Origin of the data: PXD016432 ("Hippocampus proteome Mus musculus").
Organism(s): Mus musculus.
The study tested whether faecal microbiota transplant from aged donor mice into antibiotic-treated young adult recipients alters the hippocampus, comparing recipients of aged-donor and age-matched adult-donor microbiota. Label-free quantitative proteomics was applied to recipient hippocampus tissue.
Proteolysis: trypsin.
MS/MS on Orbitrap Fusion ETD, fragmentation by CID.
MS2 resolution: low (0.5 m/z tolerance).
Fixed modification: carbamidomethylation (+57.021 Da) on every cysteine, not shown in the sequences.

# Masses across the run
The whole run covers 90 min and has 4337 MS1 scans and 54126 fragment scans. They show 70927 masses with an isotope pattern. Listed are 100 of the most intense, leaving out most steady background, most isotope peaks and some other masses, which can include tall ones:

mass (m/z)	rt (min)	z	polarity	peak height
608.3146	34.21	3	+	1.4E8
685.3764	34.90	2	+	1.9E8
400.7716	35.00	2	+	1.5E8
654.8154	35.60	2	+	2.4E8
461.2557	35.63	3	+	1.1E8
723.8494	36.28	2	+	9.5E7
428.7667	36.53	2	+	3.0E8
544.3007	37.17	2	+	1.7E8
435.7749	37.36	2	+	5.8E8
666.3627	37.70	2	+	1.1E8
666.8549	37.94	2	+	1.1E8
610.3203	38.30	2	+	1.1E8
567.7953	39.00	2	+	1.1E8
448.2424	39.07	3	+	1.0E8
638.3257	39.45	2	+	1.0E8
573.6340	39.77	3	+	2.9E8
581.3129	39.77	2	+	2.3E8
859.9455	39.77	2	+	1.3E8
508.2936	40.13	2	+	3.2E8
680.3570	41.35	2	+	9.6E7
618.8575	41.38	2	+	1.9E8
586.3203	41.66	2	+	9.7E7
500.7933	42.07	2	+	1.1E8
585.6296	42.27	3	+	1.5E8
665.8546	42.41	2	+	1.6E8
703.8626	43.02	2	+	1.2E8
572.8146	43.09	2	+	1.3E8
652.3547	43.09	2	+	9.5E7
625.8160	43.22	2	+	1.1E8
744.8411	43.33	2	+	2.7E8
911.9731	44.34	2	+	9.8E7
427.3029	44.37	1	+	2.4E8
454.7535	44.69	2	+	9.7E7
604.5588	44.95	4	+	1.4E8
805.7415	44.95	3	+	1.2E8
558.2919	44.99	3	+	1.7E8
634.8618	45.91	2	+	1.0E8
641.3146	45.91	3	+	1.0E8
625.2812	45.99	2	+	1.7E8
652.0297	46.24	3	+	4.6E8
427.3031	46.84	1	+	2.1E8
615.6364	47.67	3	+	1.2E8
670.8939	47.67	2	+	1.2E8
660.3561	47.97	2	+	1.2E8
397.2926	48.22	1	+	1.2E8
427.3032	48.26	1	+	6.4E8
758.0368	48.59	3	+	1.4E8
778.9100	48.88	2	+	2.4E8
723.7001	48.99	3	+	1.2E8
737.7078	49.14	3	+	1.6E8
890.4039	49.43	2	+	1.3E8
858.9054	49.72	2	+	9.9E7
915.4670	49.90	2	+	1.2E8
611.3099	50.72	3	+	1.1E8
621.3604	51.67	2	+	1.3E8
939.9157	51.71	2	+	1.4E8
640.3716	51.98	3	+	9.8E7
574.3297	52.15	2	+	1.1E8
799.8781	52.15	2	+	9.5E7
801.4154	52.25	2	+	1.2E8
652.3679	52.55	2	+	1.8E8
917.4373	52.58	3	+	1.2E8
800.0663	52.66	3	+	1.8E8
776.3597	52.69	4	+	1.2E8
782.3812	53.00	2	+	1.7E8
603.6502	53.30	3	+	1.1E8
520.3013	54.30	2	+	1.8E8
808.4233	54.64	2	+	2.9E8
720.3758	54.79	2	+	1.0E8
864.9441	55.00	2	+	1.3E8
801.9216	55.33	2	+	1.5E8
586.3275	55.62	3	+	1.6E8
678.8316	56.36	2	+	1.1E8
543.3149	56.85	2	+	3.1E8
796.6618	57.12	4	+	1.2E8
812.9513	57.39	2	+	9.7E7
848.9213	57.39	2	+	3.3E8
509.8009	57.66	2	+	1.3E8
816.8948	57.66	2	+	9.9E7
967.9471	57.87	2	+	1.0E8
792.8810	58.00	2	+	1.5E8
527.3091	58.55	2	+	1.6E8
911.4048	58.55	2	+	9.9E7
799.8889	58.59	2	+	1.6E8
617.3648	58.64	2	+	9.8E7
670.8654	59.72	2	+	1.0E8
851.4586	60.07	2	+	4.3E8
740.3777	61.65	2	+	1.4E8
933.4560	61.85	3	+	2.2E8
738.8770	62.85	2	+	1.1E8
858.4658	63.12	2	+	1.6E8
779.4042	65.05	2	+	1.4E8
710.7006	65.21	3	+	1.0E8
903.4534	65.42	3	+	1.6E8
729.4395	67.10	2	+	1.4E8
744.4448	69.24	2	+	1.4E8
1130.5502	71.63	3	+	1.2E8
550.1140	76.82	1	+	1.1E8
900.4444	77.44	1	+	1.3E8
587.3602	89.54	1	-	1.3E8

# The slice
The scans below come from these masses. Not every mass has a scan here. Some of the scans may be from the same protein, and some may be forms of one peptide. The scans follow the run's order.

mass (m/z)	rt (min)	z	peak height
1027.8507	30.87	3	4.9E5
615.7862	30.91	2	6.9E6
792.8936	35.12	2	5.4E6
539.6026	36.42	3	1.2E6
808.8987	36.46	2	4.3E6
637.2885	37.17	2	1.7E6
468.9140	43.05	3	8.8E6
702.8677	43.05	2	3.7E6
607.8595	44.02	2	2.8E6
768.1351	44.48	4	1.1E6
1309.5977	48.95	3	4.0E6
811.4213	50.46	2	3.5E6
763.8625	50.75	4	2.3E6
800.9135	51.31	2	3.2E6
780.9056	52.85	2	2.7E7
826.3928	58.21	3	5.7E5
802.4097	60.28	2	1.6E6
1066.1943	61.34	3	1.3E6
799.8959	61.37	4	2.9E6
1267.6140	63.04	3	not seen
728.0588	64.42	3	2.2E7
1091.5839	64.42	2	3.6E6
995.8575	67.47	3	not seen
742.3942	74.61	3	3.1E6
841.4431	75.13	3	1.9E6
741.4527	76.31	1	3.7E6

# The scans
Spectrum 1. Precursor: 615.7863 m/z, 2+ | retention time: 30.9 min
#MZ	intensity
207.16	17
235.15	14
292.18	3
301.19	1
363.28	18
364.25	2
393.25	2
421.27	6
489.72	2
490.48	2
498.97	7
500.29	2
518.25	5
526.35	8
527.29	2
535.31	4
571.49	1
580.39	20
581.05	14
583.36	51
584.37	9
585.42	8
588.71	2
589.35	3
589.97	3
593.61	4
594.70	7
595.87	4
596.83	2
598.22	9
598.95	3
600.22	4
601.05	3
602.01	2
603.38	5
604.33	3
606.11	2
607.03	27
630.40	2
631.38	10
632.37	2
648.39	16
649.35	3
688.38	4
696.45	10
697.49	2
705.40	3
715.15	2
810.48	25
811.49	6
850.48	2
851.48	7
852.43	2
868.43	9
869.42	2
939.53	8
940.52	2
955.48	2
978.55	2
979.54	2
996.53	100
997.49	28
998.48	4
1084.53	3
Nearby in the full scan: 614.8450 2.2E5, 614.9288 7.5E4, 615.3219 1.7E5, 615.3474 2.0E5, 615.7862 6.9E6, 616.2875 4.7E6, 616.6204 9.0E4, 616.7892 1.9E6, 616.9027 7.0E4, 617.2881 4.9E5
Ranked matches:
* AYGENIGYSEK	99%
Protein: Sodium/potassium-transporting ATPase subunit beta-1 (Atp1b1, P14094)
Peaks accounted for: 207.16 = a2 | 235.15 = b2 | 292.18 = b3 | 363.28 = y3 | 364.25 = y3 isotope | 393.25 = a4 | 421.27 = b4 | 498.97 = y9++ | 518.25 = b5-NH3 | 526.35 = y4 | 527.29 = y4 isotope | 535.31 = b5 | 580.39 = y10++ | 583.36 = y5 | 584.37 = y5 isotope | 607.03 = prec-H2O++ | 630.40 = b6-H2O | 631.38 = b6-NH3 | 632.37 = b6-NH3 isotope | 648.39 = b6 | 649.35 = b6 isotope | 688.38 = b7-NH3 | 696.45 = y6 | 697.49 = y6 isotope | 705.40 = b7 | 810.48 = y7 | 811.49 = y7 isotope | 850.48 = b8-H2O | 851.48 = b8-NH3 | 852.43 = b8-NH3 isotope | 868.43 = b8 | 869.42 = b8 isotope | 939.53 = y8 | 940.52 = y8 isotope | 955.48 = b9 | 978.55 = y9-H2O | 996.53 = y9 | 997.49 = y9 isotope | 1084.53 = b10

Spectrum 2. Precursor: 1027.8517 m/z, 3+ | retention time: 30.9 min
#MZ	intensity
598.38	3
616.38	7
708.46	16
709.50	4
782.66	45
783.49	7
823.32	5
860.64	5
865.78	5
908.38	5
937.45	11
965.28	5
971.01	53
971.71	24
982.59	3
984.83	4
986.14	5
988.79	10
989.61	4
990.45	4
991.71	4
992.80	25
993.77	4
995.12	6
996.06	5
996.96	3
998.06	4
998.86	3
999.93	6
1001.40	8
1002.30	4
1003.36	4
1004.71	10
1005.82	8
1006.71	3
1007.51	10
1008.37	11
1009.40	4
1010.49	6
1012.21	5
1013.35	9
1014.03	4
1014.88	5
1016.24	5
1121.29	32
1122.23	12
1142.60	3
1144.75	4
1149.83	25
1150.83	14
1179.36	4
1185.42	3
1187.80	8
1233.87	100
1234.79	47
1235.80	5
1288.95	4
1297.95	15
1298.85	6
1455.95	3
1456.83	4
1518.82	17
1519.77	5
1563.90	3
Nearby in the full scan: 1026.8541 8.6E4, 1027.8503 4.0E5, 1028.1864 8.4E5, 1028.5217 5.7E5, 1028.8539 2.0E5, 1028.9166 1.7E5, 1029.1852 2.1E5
Ranked matches:
* [+43.0058]-QTSQQPAGPPAQQRPPPQGGPPQPGPGPQR	35%
Protein: Synapsin-1 (Syn1, O88935), if the peptide is right
Peaks accounted for: 598.38 = b5-H2O | 616.38 = b5 | 708.46 = y7 | 709.50 = y7 isotope | 782.66 = y16++ | 860.64 = y17++ | 937.45 = y28+++ | 971.01 = y29+++ | 988.79 = y19++ | 998.06 = b19++ | 1007.51 = a10 | 1121.29 = y22++ | 1144.75 = y12 | 1149.83 = y23++ | 1185.42 = y24++ | 1187.80 = b23++ | 1233.87 = y25++ | 1297.95 = y26++ | 1455.95 = y29++ | 1518.82 = b14 | 1519.77 = b14 isotope | 1563.90 = y16

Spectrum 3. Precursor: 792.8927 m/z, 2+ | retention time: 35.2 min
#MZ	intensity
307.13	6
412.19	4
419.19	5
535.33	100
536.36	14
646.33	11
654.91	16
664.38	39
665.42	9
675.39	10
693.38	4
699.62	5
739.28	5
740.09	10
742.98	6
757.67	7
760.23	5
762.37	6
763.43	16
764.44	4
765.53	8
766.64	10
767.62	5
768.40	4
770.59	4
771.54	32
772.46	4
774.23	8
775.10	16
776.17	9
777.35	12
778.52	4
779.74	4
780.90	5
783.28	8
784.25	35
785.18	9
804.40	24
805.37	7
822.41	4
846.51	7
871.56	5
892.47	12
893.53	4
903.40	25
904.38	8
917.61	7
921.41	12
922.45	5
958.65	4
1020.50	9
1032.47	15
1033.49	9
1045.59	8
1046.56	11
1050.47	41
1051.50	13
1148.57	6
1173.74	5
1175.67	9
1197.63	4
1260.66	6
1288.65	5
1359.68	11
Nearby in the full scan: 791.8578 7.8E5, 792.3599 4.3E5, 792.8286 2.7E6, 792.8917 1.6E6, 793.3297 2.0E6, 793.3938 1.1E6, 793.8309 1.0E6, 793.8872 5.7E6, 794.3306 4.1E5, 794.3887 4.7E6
Ranked matches:
* [+43.0058]-GSHSQSSSPGALTLGR	35%
Protein: Synapsin-1 (Syn1, O88935), if the peptide is right
Peaks accounted for: 307.13 = b3-H2O | 412.19 = b4 | 699.62 = y14++ | 742.98 = y15++ | 783.28 = b8-H2O | 871.56 = y9 | 958.65 = y10 | 1045.59 = y11 | 1173.74 = y12 | 1260.66 = y13

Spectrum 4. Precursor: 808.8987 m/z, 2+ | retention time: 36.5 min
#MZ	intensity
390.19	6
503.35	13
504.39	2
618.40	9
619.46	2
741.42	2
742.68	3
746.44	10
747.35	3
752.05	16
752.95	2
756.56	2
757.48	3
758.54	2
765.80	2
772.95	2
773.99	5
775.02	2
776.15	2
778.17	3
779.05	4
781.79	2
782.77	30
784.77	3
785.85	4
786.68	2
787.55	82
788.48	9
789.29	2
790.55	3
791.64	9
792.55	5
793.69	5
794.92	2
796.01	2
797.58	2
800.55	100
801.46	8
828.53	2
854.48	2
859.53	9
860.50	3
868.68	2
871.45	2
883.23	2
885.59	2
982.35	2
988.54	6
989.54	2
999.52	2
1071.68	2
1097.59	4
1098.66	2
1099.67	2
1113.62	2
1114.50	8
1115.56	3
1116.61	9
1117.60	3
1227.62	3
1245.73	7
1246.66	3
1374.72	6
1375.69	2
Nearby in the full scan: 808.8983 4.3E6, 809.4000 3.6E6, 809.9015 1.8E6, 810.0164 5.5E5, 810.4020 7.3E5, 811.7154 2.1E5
Ranked matches:
* [+43.0058]-AKEEQELQDIQSR	85%
Protein: Glycoprotein m6b (Gpm6b, A2AEG6)
Peaks accounted for: 390.19 = y3 | 503.35 = y4 | 504.39 = y4 isotope | 618.40 = y5 | 619.46 = y5 isotope | 746.44 = y6 | 747.35 = y6 isotope | 752.05 = y12++ | 854.48 = b7-NH3 | 859.53 = y7 | 860.50 = y7 isotope | 871.45 = b7 | 988.54 = y8 | 989.54 = y8 isotope | 999.52 = b8 | 1097.59 = b9-NH3 | 1099.67 = y9-NH3 | 1114.50 = b9 | 1115.56 = b9 isotope | 1116.61 = y9 | 1117.60 = y9 isotope | 1245.73 = y10 | 1246.66 = y10 isotope | 1374.72 = y11 | 1375.69 = y11 isotope

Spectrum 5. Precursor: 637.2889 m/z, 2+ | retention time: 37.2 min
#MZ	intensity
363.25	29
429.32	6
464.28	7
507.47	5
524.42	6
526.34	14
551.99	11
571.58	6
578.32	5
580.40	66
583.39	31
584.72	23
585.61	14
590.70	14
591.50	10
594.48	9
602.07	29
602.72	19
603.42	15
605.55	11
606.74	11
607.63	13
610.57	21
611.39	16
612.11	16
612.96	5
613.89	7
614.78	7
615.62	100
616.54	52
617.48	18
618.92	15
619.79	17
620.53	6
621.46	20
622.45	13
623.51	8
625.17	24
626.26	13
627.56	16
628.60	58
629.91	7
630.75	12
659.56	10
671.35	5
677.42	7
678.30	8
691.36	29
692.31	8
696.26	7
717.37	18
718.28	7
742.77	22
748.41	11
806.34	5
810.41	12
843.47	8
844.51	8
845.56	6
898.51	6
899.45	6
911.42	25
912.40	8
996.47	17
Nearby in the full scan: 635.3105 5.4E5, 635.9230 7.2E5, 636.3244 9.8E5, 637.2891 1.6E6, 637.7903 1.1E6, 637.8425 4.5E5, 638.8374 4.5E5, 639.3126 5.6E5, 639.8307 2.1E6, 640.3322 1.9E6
Compared with scan 1, the neutral mass is about 43.01 Da heavier. The peaks in common include that scan's y3, y4, y5, y7, y9 and y10++. Shifted by that mass: scan 1's b4 to 464.28, b5 to 578.32, b6 to 691.36, b7 to 748.41, b8 to 911.42.
Ranked matches:
* [+43.0058]-AYGENIGYSEK	90%
Protein: Sodium/potassium-transporting ATPase subunit beta-1 (Atp1b1, P14094)
Peaks accounted for: 363.25 = y3 | 464.28 = b4 | 526.34 = y4 | 578.32 = b5 | 580.40 = y10++ | 583.39 = y5 | 628.60 = prec-H2O++ | 678.30 = y6-H2O | 691.36 = b6 | 692.31 = b6 isotope | 748.41 = b7 | 810.41 = y7 | 911.42 = b8 | 912.40 = b8 isotope | 996.47 = y9

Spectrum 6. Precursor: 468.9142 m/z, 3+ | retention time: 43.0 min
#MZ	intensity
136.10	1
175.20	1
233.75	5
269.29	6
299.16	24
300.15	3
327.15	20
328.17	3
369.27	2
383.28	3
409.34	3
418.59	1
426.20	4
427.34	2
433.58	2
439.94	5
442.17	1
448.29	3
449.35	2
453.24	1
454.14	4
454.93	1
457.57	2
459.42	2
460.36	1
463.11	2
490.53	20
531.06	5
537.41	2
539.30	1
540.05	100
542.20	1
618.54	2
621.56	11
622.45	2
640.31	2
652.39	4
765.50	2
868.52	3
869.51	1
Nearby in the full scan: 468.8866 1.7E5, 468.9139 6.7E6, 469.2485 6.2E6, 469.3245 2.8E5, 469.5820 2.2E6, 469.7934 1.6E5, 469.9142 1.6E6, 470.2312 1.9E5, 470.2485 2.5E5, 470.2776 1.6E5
Ranked matches:
* YYVTIIDAPGHR	99%
Protein: Elongation factor 1-alpha 1 (Eef1a1, P10126)
Peaks accounted for: 233.75 = y4++ | 269.29 = y5++ | 299.16 = a2 | 327.15 = b2 | 383.28 = y7++ | 426.20 = b3 | 427.34 = b3 isotope | 439.94 = y8++ | 448.29 = y4-H2O | 490.53 = y9++ | 531.06 = y10-H2O++ | 537.41 = y5 | 540.05 = y10++ | 621.56 = y11++ | 652.39 = y6 | 765.50 = y7 | 868.52 = b7 | 869.51 = b7 isotope

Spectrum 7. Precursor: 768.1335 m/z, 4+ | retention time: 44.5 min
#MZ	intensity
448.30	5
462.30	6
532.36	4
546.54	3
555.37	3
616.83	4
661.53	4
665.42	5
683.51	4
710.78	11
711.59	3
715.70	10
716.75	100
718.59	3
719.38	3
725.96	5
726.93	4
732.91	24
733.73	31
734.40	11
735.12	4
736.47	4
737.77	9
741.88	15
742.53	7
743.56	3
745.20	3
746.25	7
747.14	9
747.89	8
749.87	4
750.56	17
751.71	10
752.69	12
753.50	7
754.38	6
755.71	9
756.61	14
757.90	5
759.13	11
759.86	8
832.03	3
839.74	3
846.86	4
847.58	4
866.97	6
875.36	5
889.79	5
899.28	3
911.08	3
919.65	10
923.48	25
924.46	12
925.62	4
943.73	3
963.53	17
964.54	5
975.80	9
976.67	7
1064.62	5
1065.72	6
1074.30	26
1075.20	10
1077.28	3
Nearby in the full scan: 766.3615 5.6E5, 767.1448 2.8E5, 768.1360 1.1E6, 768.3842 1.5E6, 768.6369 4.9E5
Ranked matches:
* [+43.0058]-VHKEDDGVPVICQVEHPAVTGNLQTQR	70%
Protein: Cell adhesion molecule 1 (Cadm1, Q8R5M8), if the peptide is right
Peaks accounted for: 532.36 = y4 | 716.75 = y19+++ | 725.96 = y13++ | 919.65 = y16++ | 923.48 = b8 | 924.46 = b8 isotope | 1074.30 = y19++

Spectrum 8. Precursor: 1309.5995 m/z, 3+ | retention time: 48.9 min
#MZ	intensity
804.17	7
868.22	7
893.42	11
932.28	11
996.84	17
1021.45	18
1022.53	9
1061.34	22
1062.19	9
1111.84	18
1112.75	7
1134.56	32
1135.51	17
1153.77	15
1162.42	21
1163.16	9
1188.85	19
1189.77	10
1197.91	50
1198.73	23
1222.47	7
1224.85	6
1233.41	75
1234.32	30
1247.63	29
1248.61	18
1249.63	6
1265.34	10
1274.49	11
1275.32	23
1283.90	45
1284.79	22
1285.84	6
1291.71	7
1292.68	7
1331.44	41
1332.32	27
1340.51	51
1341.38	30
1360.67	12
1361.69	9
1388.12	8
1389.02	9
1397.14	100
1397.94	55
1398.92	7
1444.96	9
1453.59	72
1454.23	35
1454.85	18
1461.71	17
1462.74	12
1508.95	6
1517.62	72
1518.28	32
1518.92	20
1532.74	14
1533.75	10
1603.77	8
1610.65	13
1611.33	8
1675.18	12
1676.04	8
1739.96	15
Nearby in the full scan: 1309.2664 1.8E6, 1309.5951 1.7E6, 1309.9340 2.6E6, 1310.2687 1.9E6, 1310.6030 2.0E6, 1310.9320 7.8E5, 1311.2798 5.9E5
Ranked matches:
* RAACEQLHQQQQ[+0.9840]QQQEETTAATLLLQGEEEGEED	15%
* RAACEQLHQQQ[+0.9840]QQQQEETTAATLLLQGEEEGEED	15%
* RAACEQLHQQQQQ[+0.9840]QQEETTAATLLLQGEEEGEED	10%
* RAACEQLHQ[+0.9840]QQQQQQEETTAATLLLQGEEEGEED	10%
The site of the modification is ambiguous.
Protein: Transcriptional activator protein Pur-alpha (Pura, P42669), if the peptide is right
Peaks accounted for under the best match: 893.42 = y8 | 1021.45 = y9 | 1022.53 = y9 isotope | 1061.34 = b17++ | 1134.56 = y10 | 1135.51 = y10 isotope | 1162.42 = b19++ | 1197.91 = b20++ | 1233.41 = b21++ | 1247.63 = y11 | 1248.61 = y11 isotope | 1275.32 = b22-H2O++ | 1283.90 = b22++ | 1340.51 = b23++ | 1360.67 = y12 | 1361.69 = y12 isotope | 1388.12 = b24-H2O++ | 1397.14 = b24++ | 1453.59 = b25++ | 1461.71 = y13 | 1462.74 = y13 isotope | 1508.95 = b26-H2O++ | 1517.62 = b26++ | 1532.74 = y14 | 1533.75 = y14 isotope | 1603.77 = y15 | 1610.65 = b28++ | 1675.18 = b29++ | 1739.96 = b30++

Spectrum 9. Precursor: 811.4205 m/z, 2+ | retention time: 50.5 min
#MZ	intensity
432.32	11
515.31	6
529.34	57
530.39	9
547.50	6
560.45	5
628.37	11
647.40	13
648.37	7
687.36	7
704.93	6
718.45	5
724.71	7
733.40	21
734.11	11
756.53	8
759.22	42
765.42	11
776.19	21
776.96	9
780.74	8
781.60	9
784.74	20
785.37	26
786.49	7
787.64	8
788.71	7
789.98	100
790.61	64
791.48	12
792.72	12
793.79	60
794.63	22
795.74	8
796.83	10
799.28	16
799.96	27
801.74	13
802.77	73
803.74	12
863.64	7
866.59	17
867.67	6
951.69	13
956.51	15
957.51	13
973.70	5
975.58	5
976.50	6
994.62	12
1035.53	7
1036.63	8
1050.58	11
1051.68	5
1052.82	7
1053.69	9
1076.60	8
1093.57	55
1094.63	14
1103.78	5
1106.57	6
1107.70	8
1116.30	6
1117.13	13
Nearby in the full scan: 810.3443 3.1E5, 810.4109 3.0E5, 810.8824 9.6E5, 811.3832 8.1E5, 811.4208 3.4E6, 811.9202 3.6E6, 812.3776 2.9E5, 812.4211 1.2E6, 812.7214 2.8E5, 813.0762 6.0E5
Ranked matches:
* [+43.0058]-IGSLDNITHVPGGGNK	85%
Protein: Microtubule-associated protein tau (Mapt, P10637)
Peaks accounted for: 432.32 = y5 | 529.34 = y6 or b5 | 628.37 = y7 | 704.93 = y14++ | 733.40 = y15++ | 756.53 = b7 | 765.42 = y8 | 802.77 = prec-H2O++ | 866.59 = y9 | 867.67 = y9 isotope | 976.50 = b9-H2O | 994.62 = b9 | 1093.57 = y11 | 1094.63 = y11 isotope

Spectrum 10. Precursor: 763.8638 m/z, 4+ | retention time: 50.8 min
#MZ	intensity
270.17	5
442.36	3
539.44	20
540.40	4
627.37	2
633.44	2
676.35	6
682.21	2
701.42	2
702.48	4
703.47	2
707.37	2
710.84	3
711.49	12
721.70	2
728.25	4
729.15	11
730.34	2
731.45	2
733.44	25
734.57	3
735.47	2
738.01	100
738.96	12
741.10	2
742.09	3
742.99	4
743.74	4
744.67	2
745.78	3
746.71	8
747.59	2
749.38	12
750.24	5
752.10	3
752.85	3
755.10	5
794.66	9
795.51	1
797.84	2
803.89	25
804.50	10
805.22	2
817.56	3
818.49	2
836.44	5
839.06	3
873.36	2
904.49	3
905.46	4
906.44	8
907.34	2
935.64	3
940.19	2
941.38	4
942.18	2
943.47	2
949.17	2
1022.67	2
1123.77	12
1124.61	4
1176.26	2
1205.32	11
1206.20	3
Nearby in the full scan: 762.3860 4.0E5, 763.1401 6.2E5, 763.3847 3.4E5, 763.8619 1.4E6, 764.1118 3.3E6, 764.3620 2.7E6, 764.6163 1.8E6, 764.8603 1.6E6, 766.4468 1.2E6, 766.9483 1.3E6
Ranked matches: none found

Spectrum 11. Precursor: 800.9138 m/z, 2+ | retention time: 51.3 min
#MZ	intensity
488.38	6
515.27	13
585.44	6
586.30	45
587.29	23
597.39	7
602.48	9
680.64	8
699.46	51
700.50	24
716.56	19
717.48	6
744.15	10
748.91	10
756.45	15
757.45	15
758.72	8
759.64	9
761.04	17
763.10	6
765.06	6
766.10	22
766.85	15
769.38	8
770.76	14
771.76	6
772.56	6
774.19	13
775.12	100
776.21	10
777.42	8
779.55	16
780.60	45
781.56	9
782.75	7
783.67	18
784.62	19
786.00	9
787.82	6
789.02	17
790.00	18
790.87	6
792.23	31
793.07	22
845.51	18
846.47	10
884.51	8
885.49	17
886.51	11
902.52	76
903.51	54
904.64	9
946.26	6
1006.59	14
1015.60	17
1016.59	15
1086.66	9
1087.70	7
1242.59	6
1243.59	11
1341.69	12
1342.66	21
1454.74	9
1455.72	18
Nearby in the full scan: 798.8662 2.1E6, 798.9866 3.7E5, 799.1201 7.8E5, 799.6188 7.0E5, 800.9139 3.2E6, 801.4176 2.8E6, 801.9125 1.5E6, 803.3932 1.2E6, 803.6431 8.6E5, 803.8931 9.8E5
Ranked matches:
* [+43.0058]-ASAELALGENNEVLK	90%
Protein: Aspartate aminotransferase, mitochondrial (Got2, P05202)
Peaks accounted for: 488.38 = y4 | 515.27 = b5 | 585.44 = y5-NH3 | 586.30 = b6 | 587.29 = b6 isotope | 602.48 = y5 | 699.46 = b7 | 700.50 = b7 isotope | 716.56 = y6 | 717.48 = y6 isotope | 744.15 = y14++ | 756.45 = b8 | 792.23 = prec-H2O++ | 845.51 = y7 | 846.47 = y7 isotope | 884.51 = y8-H2O | 885.49 = b9 | 886.51 = b9 isotope | 902.52 = y8 | 903.51 = y8 isotope | 1015.60 = y9 | 1086.66 = y10 | 1087.70 = y10 isotope | 1242.59 = b12 | 1341.69 = b13 | 1454.74 = b14

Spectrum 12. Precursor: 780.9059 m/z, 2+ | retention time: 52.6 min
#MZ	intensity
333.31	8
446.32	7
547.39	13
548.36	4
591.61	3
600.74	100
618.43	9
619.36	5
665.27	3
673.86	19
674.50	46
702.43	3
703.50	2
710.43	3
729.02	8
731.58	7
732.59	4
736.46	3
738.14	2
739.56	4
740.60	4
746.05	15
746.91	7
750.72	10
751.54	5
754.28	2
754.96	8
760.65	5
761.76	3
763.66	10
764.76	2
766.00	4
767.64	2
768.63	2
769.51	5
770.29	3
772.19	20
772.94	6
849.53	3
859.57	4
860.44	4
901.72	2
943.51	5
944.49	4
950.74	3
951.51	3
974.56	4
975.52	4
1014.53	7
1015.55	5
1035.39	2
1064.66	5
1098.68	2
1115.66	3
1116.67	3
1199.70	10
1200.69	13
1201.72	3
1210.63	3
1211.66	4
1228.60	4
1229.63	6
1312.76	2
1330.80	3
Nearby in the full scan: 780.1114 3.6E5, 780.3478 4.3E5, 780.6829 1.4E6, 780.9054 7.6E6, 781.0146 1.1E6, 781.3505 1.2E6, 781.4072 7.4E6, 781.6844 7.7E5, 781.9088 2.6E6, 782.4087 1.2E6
Ranked matches:
* VDFPQDQLATLTGR	99%
Protein: Malate dehydrogenase, mitochondrial (Mdh2, P08249)
Peaks accounted for: 333.31 = y3 | 446.32 = y4 | 547.39 = y5 | 548.36 = y5 isotope | 600.74 = y11++ | 618.43 = y6 | 619.36 = y6 isotope | 673.86 = y12++ | 702.43 = b6 | 772.19 = prec-H2O++ | 859.57 = y8 | 943.51 = b8 | 974.56 = y9 | 1014.53 = b9 | 1015.55 = b9 isotope | 1115.66 = b10 | 1199.70 = y11 | 1200.69 = a11 | 1210.63 = b11-H2O | 1211.66 = b11-NH3 | 1228.60 = b11 | 1312.76 = b12-NH3

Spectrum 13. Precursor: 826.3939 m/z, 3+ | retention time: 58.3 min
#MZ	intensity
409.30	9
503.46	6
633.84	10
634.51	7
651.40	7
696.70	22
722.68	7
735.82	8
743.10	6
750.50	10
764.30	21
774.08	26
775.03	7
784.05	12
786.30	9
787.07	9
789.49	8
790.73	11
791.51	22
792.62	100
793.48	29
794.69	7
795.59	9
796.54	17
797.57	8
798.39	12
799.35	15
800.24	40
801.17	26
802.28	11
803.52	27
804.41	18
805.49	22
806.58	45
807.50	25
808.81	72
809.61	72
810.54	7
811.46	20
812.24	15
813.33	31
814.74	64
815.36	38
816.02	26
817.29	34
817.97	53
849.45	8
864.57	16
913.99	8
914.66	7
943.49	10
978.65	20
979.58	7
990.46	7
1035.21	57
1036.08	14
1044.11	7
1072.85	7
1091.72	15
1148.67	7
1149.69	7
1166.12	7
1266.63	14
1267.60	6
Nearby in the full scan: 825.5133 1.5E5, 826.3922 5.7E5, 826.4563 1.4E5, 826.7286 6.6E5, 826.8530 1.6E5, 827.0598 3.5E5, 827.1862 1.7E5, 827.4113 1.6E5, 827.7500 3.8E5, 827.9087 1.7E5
Ranked matches:
* [+43.0058]-DHIIEVVGSSMPLIGDHQDEDK	75%
Protein: Synapsin-1 (Syn1, O88935), if the peptide is right
Peaks accounted for: 409.30 = b3 | 633.84 = y11++ | 651.40 = b5 | 743.10 = y13++ | 750.50 = b6 | 774.08 = y21+++ | 786.30 = y14++ | 796.54 = b15++ | 814.74 = y15++ | 849.45 = b7 | 864.57 = y16++ | 943.49 = y8 | 978.65 = y18++ | 1035.21 = y19++ | 1044.11 = b19++ | 1091.72 = y20++ | 1166.12 = b21++ | 1266.63 = y11 | 1267.60 = y11 isotope

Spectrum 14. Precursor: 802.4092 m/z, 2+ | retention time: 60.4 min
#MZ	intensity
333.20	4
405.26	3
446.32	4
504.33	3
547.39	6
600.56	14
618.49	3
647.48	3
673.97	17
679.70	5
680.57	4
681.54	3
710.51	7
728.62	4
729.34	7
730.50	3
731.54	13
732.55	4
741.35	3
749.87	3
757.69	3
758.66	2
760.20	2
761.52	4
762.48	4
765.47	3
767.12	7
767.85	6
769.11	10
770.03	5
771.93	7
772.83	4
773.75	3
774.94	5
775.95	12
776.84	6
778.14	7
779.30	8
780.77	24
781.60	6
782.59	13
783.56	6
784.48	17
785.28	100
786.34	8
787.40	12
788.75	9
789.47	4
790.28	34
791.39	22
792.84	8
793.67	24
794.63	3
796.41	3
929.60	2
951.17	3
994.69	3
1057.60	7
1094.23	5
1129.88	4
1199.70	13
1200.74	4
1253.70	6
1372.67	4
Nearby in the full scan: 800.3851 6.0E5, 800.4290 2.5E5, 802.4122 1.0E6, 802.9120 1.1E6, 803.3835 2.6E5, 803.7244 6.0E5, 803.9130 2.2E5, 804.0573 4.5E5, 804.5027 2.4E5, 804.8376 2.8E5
Relative to scan 12, this peptide measures about 43.01 Da heavier. The peaks in common include that scan's y3, y4, y5, y6, y11 and y12++. Moved by the same mass: scan 12's b9 to 1057.60.
Ranked matches:
* [+43.0058]-VDFPQDQLATLTGR	85%
Protein: Malate dehydrogenase, mitochondrial (Mdh2, P08249)
Peaks accounted for: 333.20 = y3 | 405.26 = b3 | 446.32 = y4 | 547.39 = y5 | 600.56 = y11++ or y6-H2O | 618.49 = y6 | 673.97 = y12++ | 731.54 = y7 | 732.55 = y7 isotope | 793.67 = prec-H2O++ | 1057.60 = b9 | 1199.70 = y11 | 1200.74 = y11 isotope | 1253.70 = b11-H2O | 1372.67 = b12

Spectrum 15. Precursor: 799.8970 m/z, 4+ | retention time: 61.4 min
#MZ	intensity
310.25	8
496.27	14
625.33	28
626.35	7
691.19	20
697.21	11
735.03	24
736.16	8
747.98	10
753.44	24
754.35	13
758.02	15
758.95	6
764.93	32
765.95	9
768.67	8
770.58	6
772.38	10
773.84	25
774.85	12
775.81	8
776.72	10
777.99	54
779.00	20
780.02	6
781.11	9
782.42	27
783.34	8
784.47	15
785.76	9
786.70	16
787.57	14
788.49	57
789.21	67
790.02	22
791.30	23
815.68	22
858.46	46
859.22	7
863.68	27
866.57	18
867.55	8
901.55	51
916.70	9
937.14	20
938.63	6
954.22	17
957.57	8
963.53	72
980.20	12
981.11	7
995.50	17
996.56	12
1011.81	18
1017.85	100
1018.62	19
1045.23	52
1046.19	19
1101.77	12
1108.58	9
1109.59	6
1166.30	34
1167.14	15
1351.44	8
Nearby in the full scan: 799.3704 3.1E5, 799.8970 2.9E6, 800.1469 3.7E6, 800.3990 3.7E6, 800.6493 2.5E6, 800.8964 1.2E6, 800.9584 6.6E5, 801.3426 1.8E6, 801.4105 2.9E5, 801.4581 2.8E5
Ranked matches:
* LRPEMLQDLRENTEFSELELQEWYK	99%
Protein: Neuron-specific calcium-binding protein hippocalcin (Hpca, P84075)
Peaks accounted for: 310.25 = y2 | 496.27 = y3 or b4 | 625.33 = y4 | 626.35 = y4 isotope | 697.21 = b17+++ | 735.03 = b18+++ | 753.44 = y5 | 754.35 = y5 isotope | 777.99 = b19+++ | 815.68 = b20+++ | 858.46 = b21+++ | 863.68 = b14++ | 866.57 = y6 | 867.55 = y6 isotope | 901.55 = y21+++ or b22+++ | 937.14 = b15++ | 963.53 = b23+++ | 995.50 = y7 | 996.56 = y7 isotope | 1017.85 = b24+++ | 1045.23 = b17++ | 1101.77 = b18++ | 1108.58 = y8 | 1109.59 = y8 isotope | 1166.30 = b19++

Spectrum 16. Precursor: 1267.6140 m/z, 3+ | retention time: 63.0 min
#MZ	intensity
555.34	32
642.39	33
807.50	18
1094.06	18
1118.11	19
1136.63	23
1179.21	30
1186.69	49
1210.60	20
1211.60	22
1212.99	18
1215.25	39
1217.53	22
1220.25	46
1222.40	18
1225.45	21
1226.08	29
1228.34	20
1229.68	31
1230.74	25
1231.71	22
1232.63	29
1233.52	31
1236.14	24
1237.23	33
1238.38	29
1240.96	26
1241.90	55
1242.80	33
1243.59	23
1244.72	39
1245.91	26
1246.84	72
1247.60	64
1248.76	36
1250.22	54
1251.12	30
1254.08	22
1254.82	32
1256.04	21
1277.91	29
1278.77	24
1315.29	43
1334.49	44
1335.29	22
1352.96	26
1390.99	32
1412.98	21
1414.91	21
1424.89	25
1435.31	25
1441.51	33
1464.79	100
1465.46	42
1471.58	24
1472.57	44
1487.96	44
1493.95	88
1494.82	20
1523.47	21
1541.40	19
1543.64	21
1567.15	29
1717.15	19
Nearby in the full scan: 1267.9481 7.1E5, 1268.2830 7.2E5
Ranked matches:
* DYGGYLSTYILPAKGENQGQTFTCGSALSPITDFK with an M+1 precursor	25%
* DYGGYLSTYILPAKGEN[+0.9840]QGQTFTCGSALSPITDFK	15%
* DYGGYLSTYILPAKGENQ[+0.9840]GQTFTCGSALSPITDFK	5%
* DYGGYLSTYILPAKGENQGQ[+0.9840]TFTCGSALSPITDFK	5%
Protein: A-type potassium channel modulatory protein DPP6 (Dpp6, Q9Z218), if the peptide is right
Peaks accounted for under the best match: 807.50 = y7 | 1136.63 = y31+++ | 1246.84 = b11 | 1277.91 = y24++ | 1334.49 = y25++ | 1390.99 = y26++ | 1472.57 = y27++ | 1543.64 = y14

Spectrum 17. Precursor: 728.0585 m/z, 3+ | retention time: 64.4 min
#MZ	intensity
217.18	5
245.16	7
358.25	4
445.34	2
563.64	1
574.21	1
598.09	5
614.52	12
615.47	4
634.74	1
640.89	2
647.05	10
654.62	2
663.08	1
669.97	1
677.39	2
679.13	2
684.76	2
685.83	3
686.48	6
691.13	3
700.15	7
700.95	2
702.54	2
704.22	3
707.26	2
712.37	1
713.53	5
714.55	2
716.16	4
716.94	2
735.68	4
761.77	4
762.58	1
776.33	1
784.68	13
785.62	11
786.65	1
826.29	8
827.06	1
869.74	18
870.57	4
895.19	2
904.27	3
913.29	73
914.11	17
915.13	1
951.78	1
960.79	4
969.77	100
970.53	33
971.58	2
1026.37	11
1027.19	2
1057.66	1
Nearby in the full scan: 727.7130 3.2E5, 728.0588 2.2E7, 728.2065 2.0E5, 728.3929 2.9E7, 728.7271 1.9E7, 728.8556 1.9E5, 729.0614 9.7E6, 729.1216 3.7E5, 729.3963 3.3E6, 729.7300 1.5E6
Ranked matches:
* MLISSEDVLHSWAVPSLGLK	99%
Protein: Cytochrome c oxidase subunit 2 (Mtco2, P00405)
Peaks accounted for: 217.18 = a2 | 245.16 = b2 | 358.25 = b3 | 614.52 = y6 | 615.47 = y6 isotope | 647.05 = y18+++ | 654.62 = y12++ | 700.15 = b12++ | 704.22 = y13++ | 713.53 = y7 | 714.55 = y7 isotope | 735.68 = b13++ | 761.77 = y14++ | 784.68 = y8 | 826.29 = y15++ | 869.74 = y16++ | 913.29 = y17++ | 969.77 = y18++ | 1026.37 = y19++ | 1057.66 = y10

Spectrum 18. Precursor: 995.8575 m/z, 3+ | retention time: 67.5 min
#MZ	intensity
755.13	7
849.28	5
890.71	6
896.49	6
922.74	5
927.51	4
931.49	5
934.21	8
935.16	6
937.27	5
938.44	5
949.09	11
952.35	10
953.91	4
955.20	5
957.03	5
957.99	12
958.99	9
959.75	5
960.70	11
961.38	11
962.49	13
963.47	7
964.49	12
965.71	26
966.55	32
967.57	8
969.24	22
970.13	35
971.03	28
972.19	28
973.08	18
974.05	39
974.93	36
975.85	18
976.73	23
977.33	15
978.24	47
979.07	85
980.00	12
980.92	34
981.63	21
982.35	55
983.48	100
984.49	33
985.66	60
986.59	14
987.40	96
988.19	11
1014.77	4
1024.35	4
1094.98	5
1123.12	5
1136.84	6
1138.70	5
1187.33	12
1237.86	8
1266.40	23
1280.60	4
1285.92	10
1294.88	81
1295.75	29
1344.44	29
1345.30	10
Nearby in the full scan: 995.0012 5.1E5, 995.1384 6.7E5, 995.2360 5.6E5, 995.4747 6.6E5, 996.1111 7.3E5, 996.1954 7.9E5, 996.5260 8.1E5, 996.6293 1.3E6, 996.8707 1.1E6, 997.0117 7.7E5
Ranked matches:
* [+43.0058]-AALVGGTTMIIGHVLPDKETSLVEAYEK	35%
Protein: Dihydropyrimidinase-related protein 5 (Dpysl5, Q9EQF6), if the peptide is right
Peaks accounted for: 957.99 = y17++ or y27+++ | 974.05 = b19++ | 1014.77 = y18++ | 1136.84 = y20++ | 1187.33 = y21++ | 1237.86 = y22++ | 1266.40 = y23++ | 1294.88 = y24++ | 1344.44 = y25++

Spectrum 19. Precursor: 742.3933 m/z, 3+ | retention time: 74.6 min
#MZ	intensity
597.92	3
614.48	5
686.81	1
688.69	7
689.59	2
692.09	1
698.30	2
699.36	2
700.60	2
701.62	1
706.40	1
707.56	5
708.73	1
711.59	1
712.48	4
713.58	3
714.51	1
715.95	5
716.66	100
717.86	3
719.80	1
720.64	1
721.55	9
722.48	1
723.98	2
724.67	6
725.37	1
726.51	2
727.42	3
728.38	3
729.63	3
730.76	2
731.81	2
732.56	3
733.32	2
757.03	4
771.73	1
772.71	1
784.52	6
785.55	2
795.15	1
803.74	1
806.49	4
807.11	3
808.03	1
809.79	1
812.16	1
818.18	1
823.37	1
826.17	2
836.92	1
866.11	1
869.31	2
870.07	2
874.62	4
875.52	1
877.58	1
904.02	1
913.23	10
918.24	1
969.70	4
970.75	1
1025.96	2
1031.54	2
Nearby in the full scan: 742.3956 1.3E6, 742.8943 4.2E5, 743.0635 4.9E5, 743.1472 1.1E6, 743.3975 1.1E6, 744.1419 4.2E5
Against scan 17, the neutral mass is about 43.00 Da heavier. Recurring here: that scan's y6, y8, y17++ and y18++. Moved by the same mass, divided by the ion's charge: scan 17's b12++ to 721.55, b13++ to 757.03.
Ranked matches:
* [+43.0058]-MLISSEDVLHSWAVPSLGLK	85%
Protein: Cytochrome c oxidase subunit 2 (Mtco2, P00405)
Peaks accounted for: 597.92 = y11++ | 614.48 = y6 | 721.55 = b12++ | 757.03 = b13++ | 784.52 = y8 | 785.55 = y8 isotope | 806.49 = b14++ | 913.23 = y17++ | 969.70 = y18++

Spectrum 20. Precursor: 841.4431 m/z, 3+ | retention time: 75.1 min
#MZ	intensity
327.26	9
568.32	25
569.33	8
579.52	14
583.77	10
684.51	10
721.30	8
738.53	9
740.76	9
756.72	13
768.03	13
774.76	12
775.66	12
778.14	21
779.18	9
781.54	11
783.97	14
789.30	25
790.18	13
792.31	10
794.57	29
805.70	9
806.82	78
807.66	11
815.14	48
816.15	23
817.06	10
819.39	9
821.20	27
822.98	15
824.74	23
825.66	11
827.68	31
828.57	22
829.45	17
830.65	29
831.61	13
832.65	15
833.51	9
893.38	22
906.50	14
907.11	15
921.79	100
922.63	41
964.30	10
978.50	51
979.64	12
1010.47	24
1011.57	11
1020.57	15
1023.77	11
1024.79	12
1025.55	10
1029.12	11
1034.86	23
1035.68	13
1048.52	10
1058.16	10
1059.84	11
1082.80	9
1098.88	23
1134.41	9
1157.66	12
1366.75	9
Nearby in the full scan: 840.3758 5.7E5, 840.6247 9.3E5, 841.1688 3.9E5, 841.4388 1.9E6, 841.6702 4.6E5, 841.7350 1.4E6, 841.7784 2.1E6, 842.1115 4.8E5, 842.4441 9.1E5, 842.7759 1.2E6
Ranked matches:
* [+43.0058]-VLAQLLGMVCEVRPQVHPNYR	85%
Protein: V-type proton ATPase subunit G 2 (Atp6v1g2, Q9WTT4)
Peaks accounted for: 327.26 = b3 | 568.32 = b5 | 569.33 = b5 isotope | 738.53 = b7 | 756.72 = y19+++ or b13++ | 778.14 = y12++ | 805.70 = b14++ | 827.68 = y13++ | 893.38 = y14++ | 921.79 = y15++ | 1010.47 = y8 | 1011.57 = y8 isotope | 1034.86 = y17++ | 1098.88 = y18++ | 1134.41 = y19++

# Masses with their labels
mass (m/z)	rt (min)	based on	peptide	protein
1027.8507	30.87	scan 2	[+43.0058]-QTSQQPAGPPAQQRPPPQGGPPQPGPGPQR (only a guess)	Syn1, if the peptide is right
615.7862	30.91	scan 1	AYGENIGYSEK	Atp1b1
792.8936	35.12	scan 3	[+43.0058]-GSHSQSSSPGALTLGR (only a guess)	Syn1, if the peptide is right
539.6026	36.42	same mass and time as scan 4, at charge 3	[+43.0058]-AKEEQELQDIQSR	Gpm6b
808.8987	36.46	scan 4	[+43.0058]-AKEEQELQDIQSR	Gpm6b
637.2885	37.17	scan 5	[+43.0058]-AYGENIGYSEK	Atp1b1
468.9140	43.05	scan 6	YYVTIIDAPGHR	Eef1a1
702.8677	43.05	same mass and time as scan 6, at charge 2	YYVTIIDAPGHR	Eef1a1
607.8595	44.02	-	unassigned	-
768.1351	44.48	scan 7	[+43.0058]-VHKEDDGVPVICQVEHPAVTGNLQTQR (uncertain)	Cadm1, if the peptide is right
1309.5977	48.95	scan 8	RAACEQLHQQQQ[+0.9840]QQQEETTAATLLLQGEEEGEED (only a guess)	Pura, if the peptide is right
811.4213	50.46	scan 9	[+43.0058]-IGSLDNITHVPGGGNK	Mapt
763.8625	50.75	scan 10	unassigned	-
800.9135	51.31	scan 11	[+43.0058]-ASAELALGENNEVLK	Got2
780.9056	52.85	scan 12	VDFPQDQLATLTGR	Mdh2
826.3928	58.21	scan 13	[+43.0058]-DHIIEVVGSSMPLIGDHQDEDK (uncertain)	Syn1, if the peptide is right
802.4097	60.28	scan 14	[+43.0058]-VDFPQDQLATLTGR	Mdh2
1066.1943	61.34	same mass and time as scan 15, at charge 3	LRPEMLQDLRENTEFSELELQEWYK	Hpca
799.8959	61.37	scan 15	LRPEMLQDLRENTEFSELELQEWYK	Hpca
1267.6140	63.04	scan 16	DYGGYLSTYILPAKGENQGQTFTCGSALSPITDFK with an M+1 precursor (only a guess)	Dpp6, if the peptide is right
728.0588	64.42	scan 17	MLISSEDVLHSWAVPSLGLK	Mtco2
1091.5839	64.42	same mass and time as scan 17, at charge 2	MLISSEDVLHSWAVPSLGLK	Mtco2
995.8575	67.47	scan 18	[+43.0058]-AALVGGTTMIIGHVLPDKETSLVEAYEK (only a guess)	Dpysl5, if the peptide is right
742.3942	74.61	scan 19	[+43.0058]-MLISSEDVLHSWAVPSLGLK	Mtco2
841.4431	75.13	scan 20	[+43.0058]-VLAQLLGMVCEVRPQVHPNYR	Atp6v1g2
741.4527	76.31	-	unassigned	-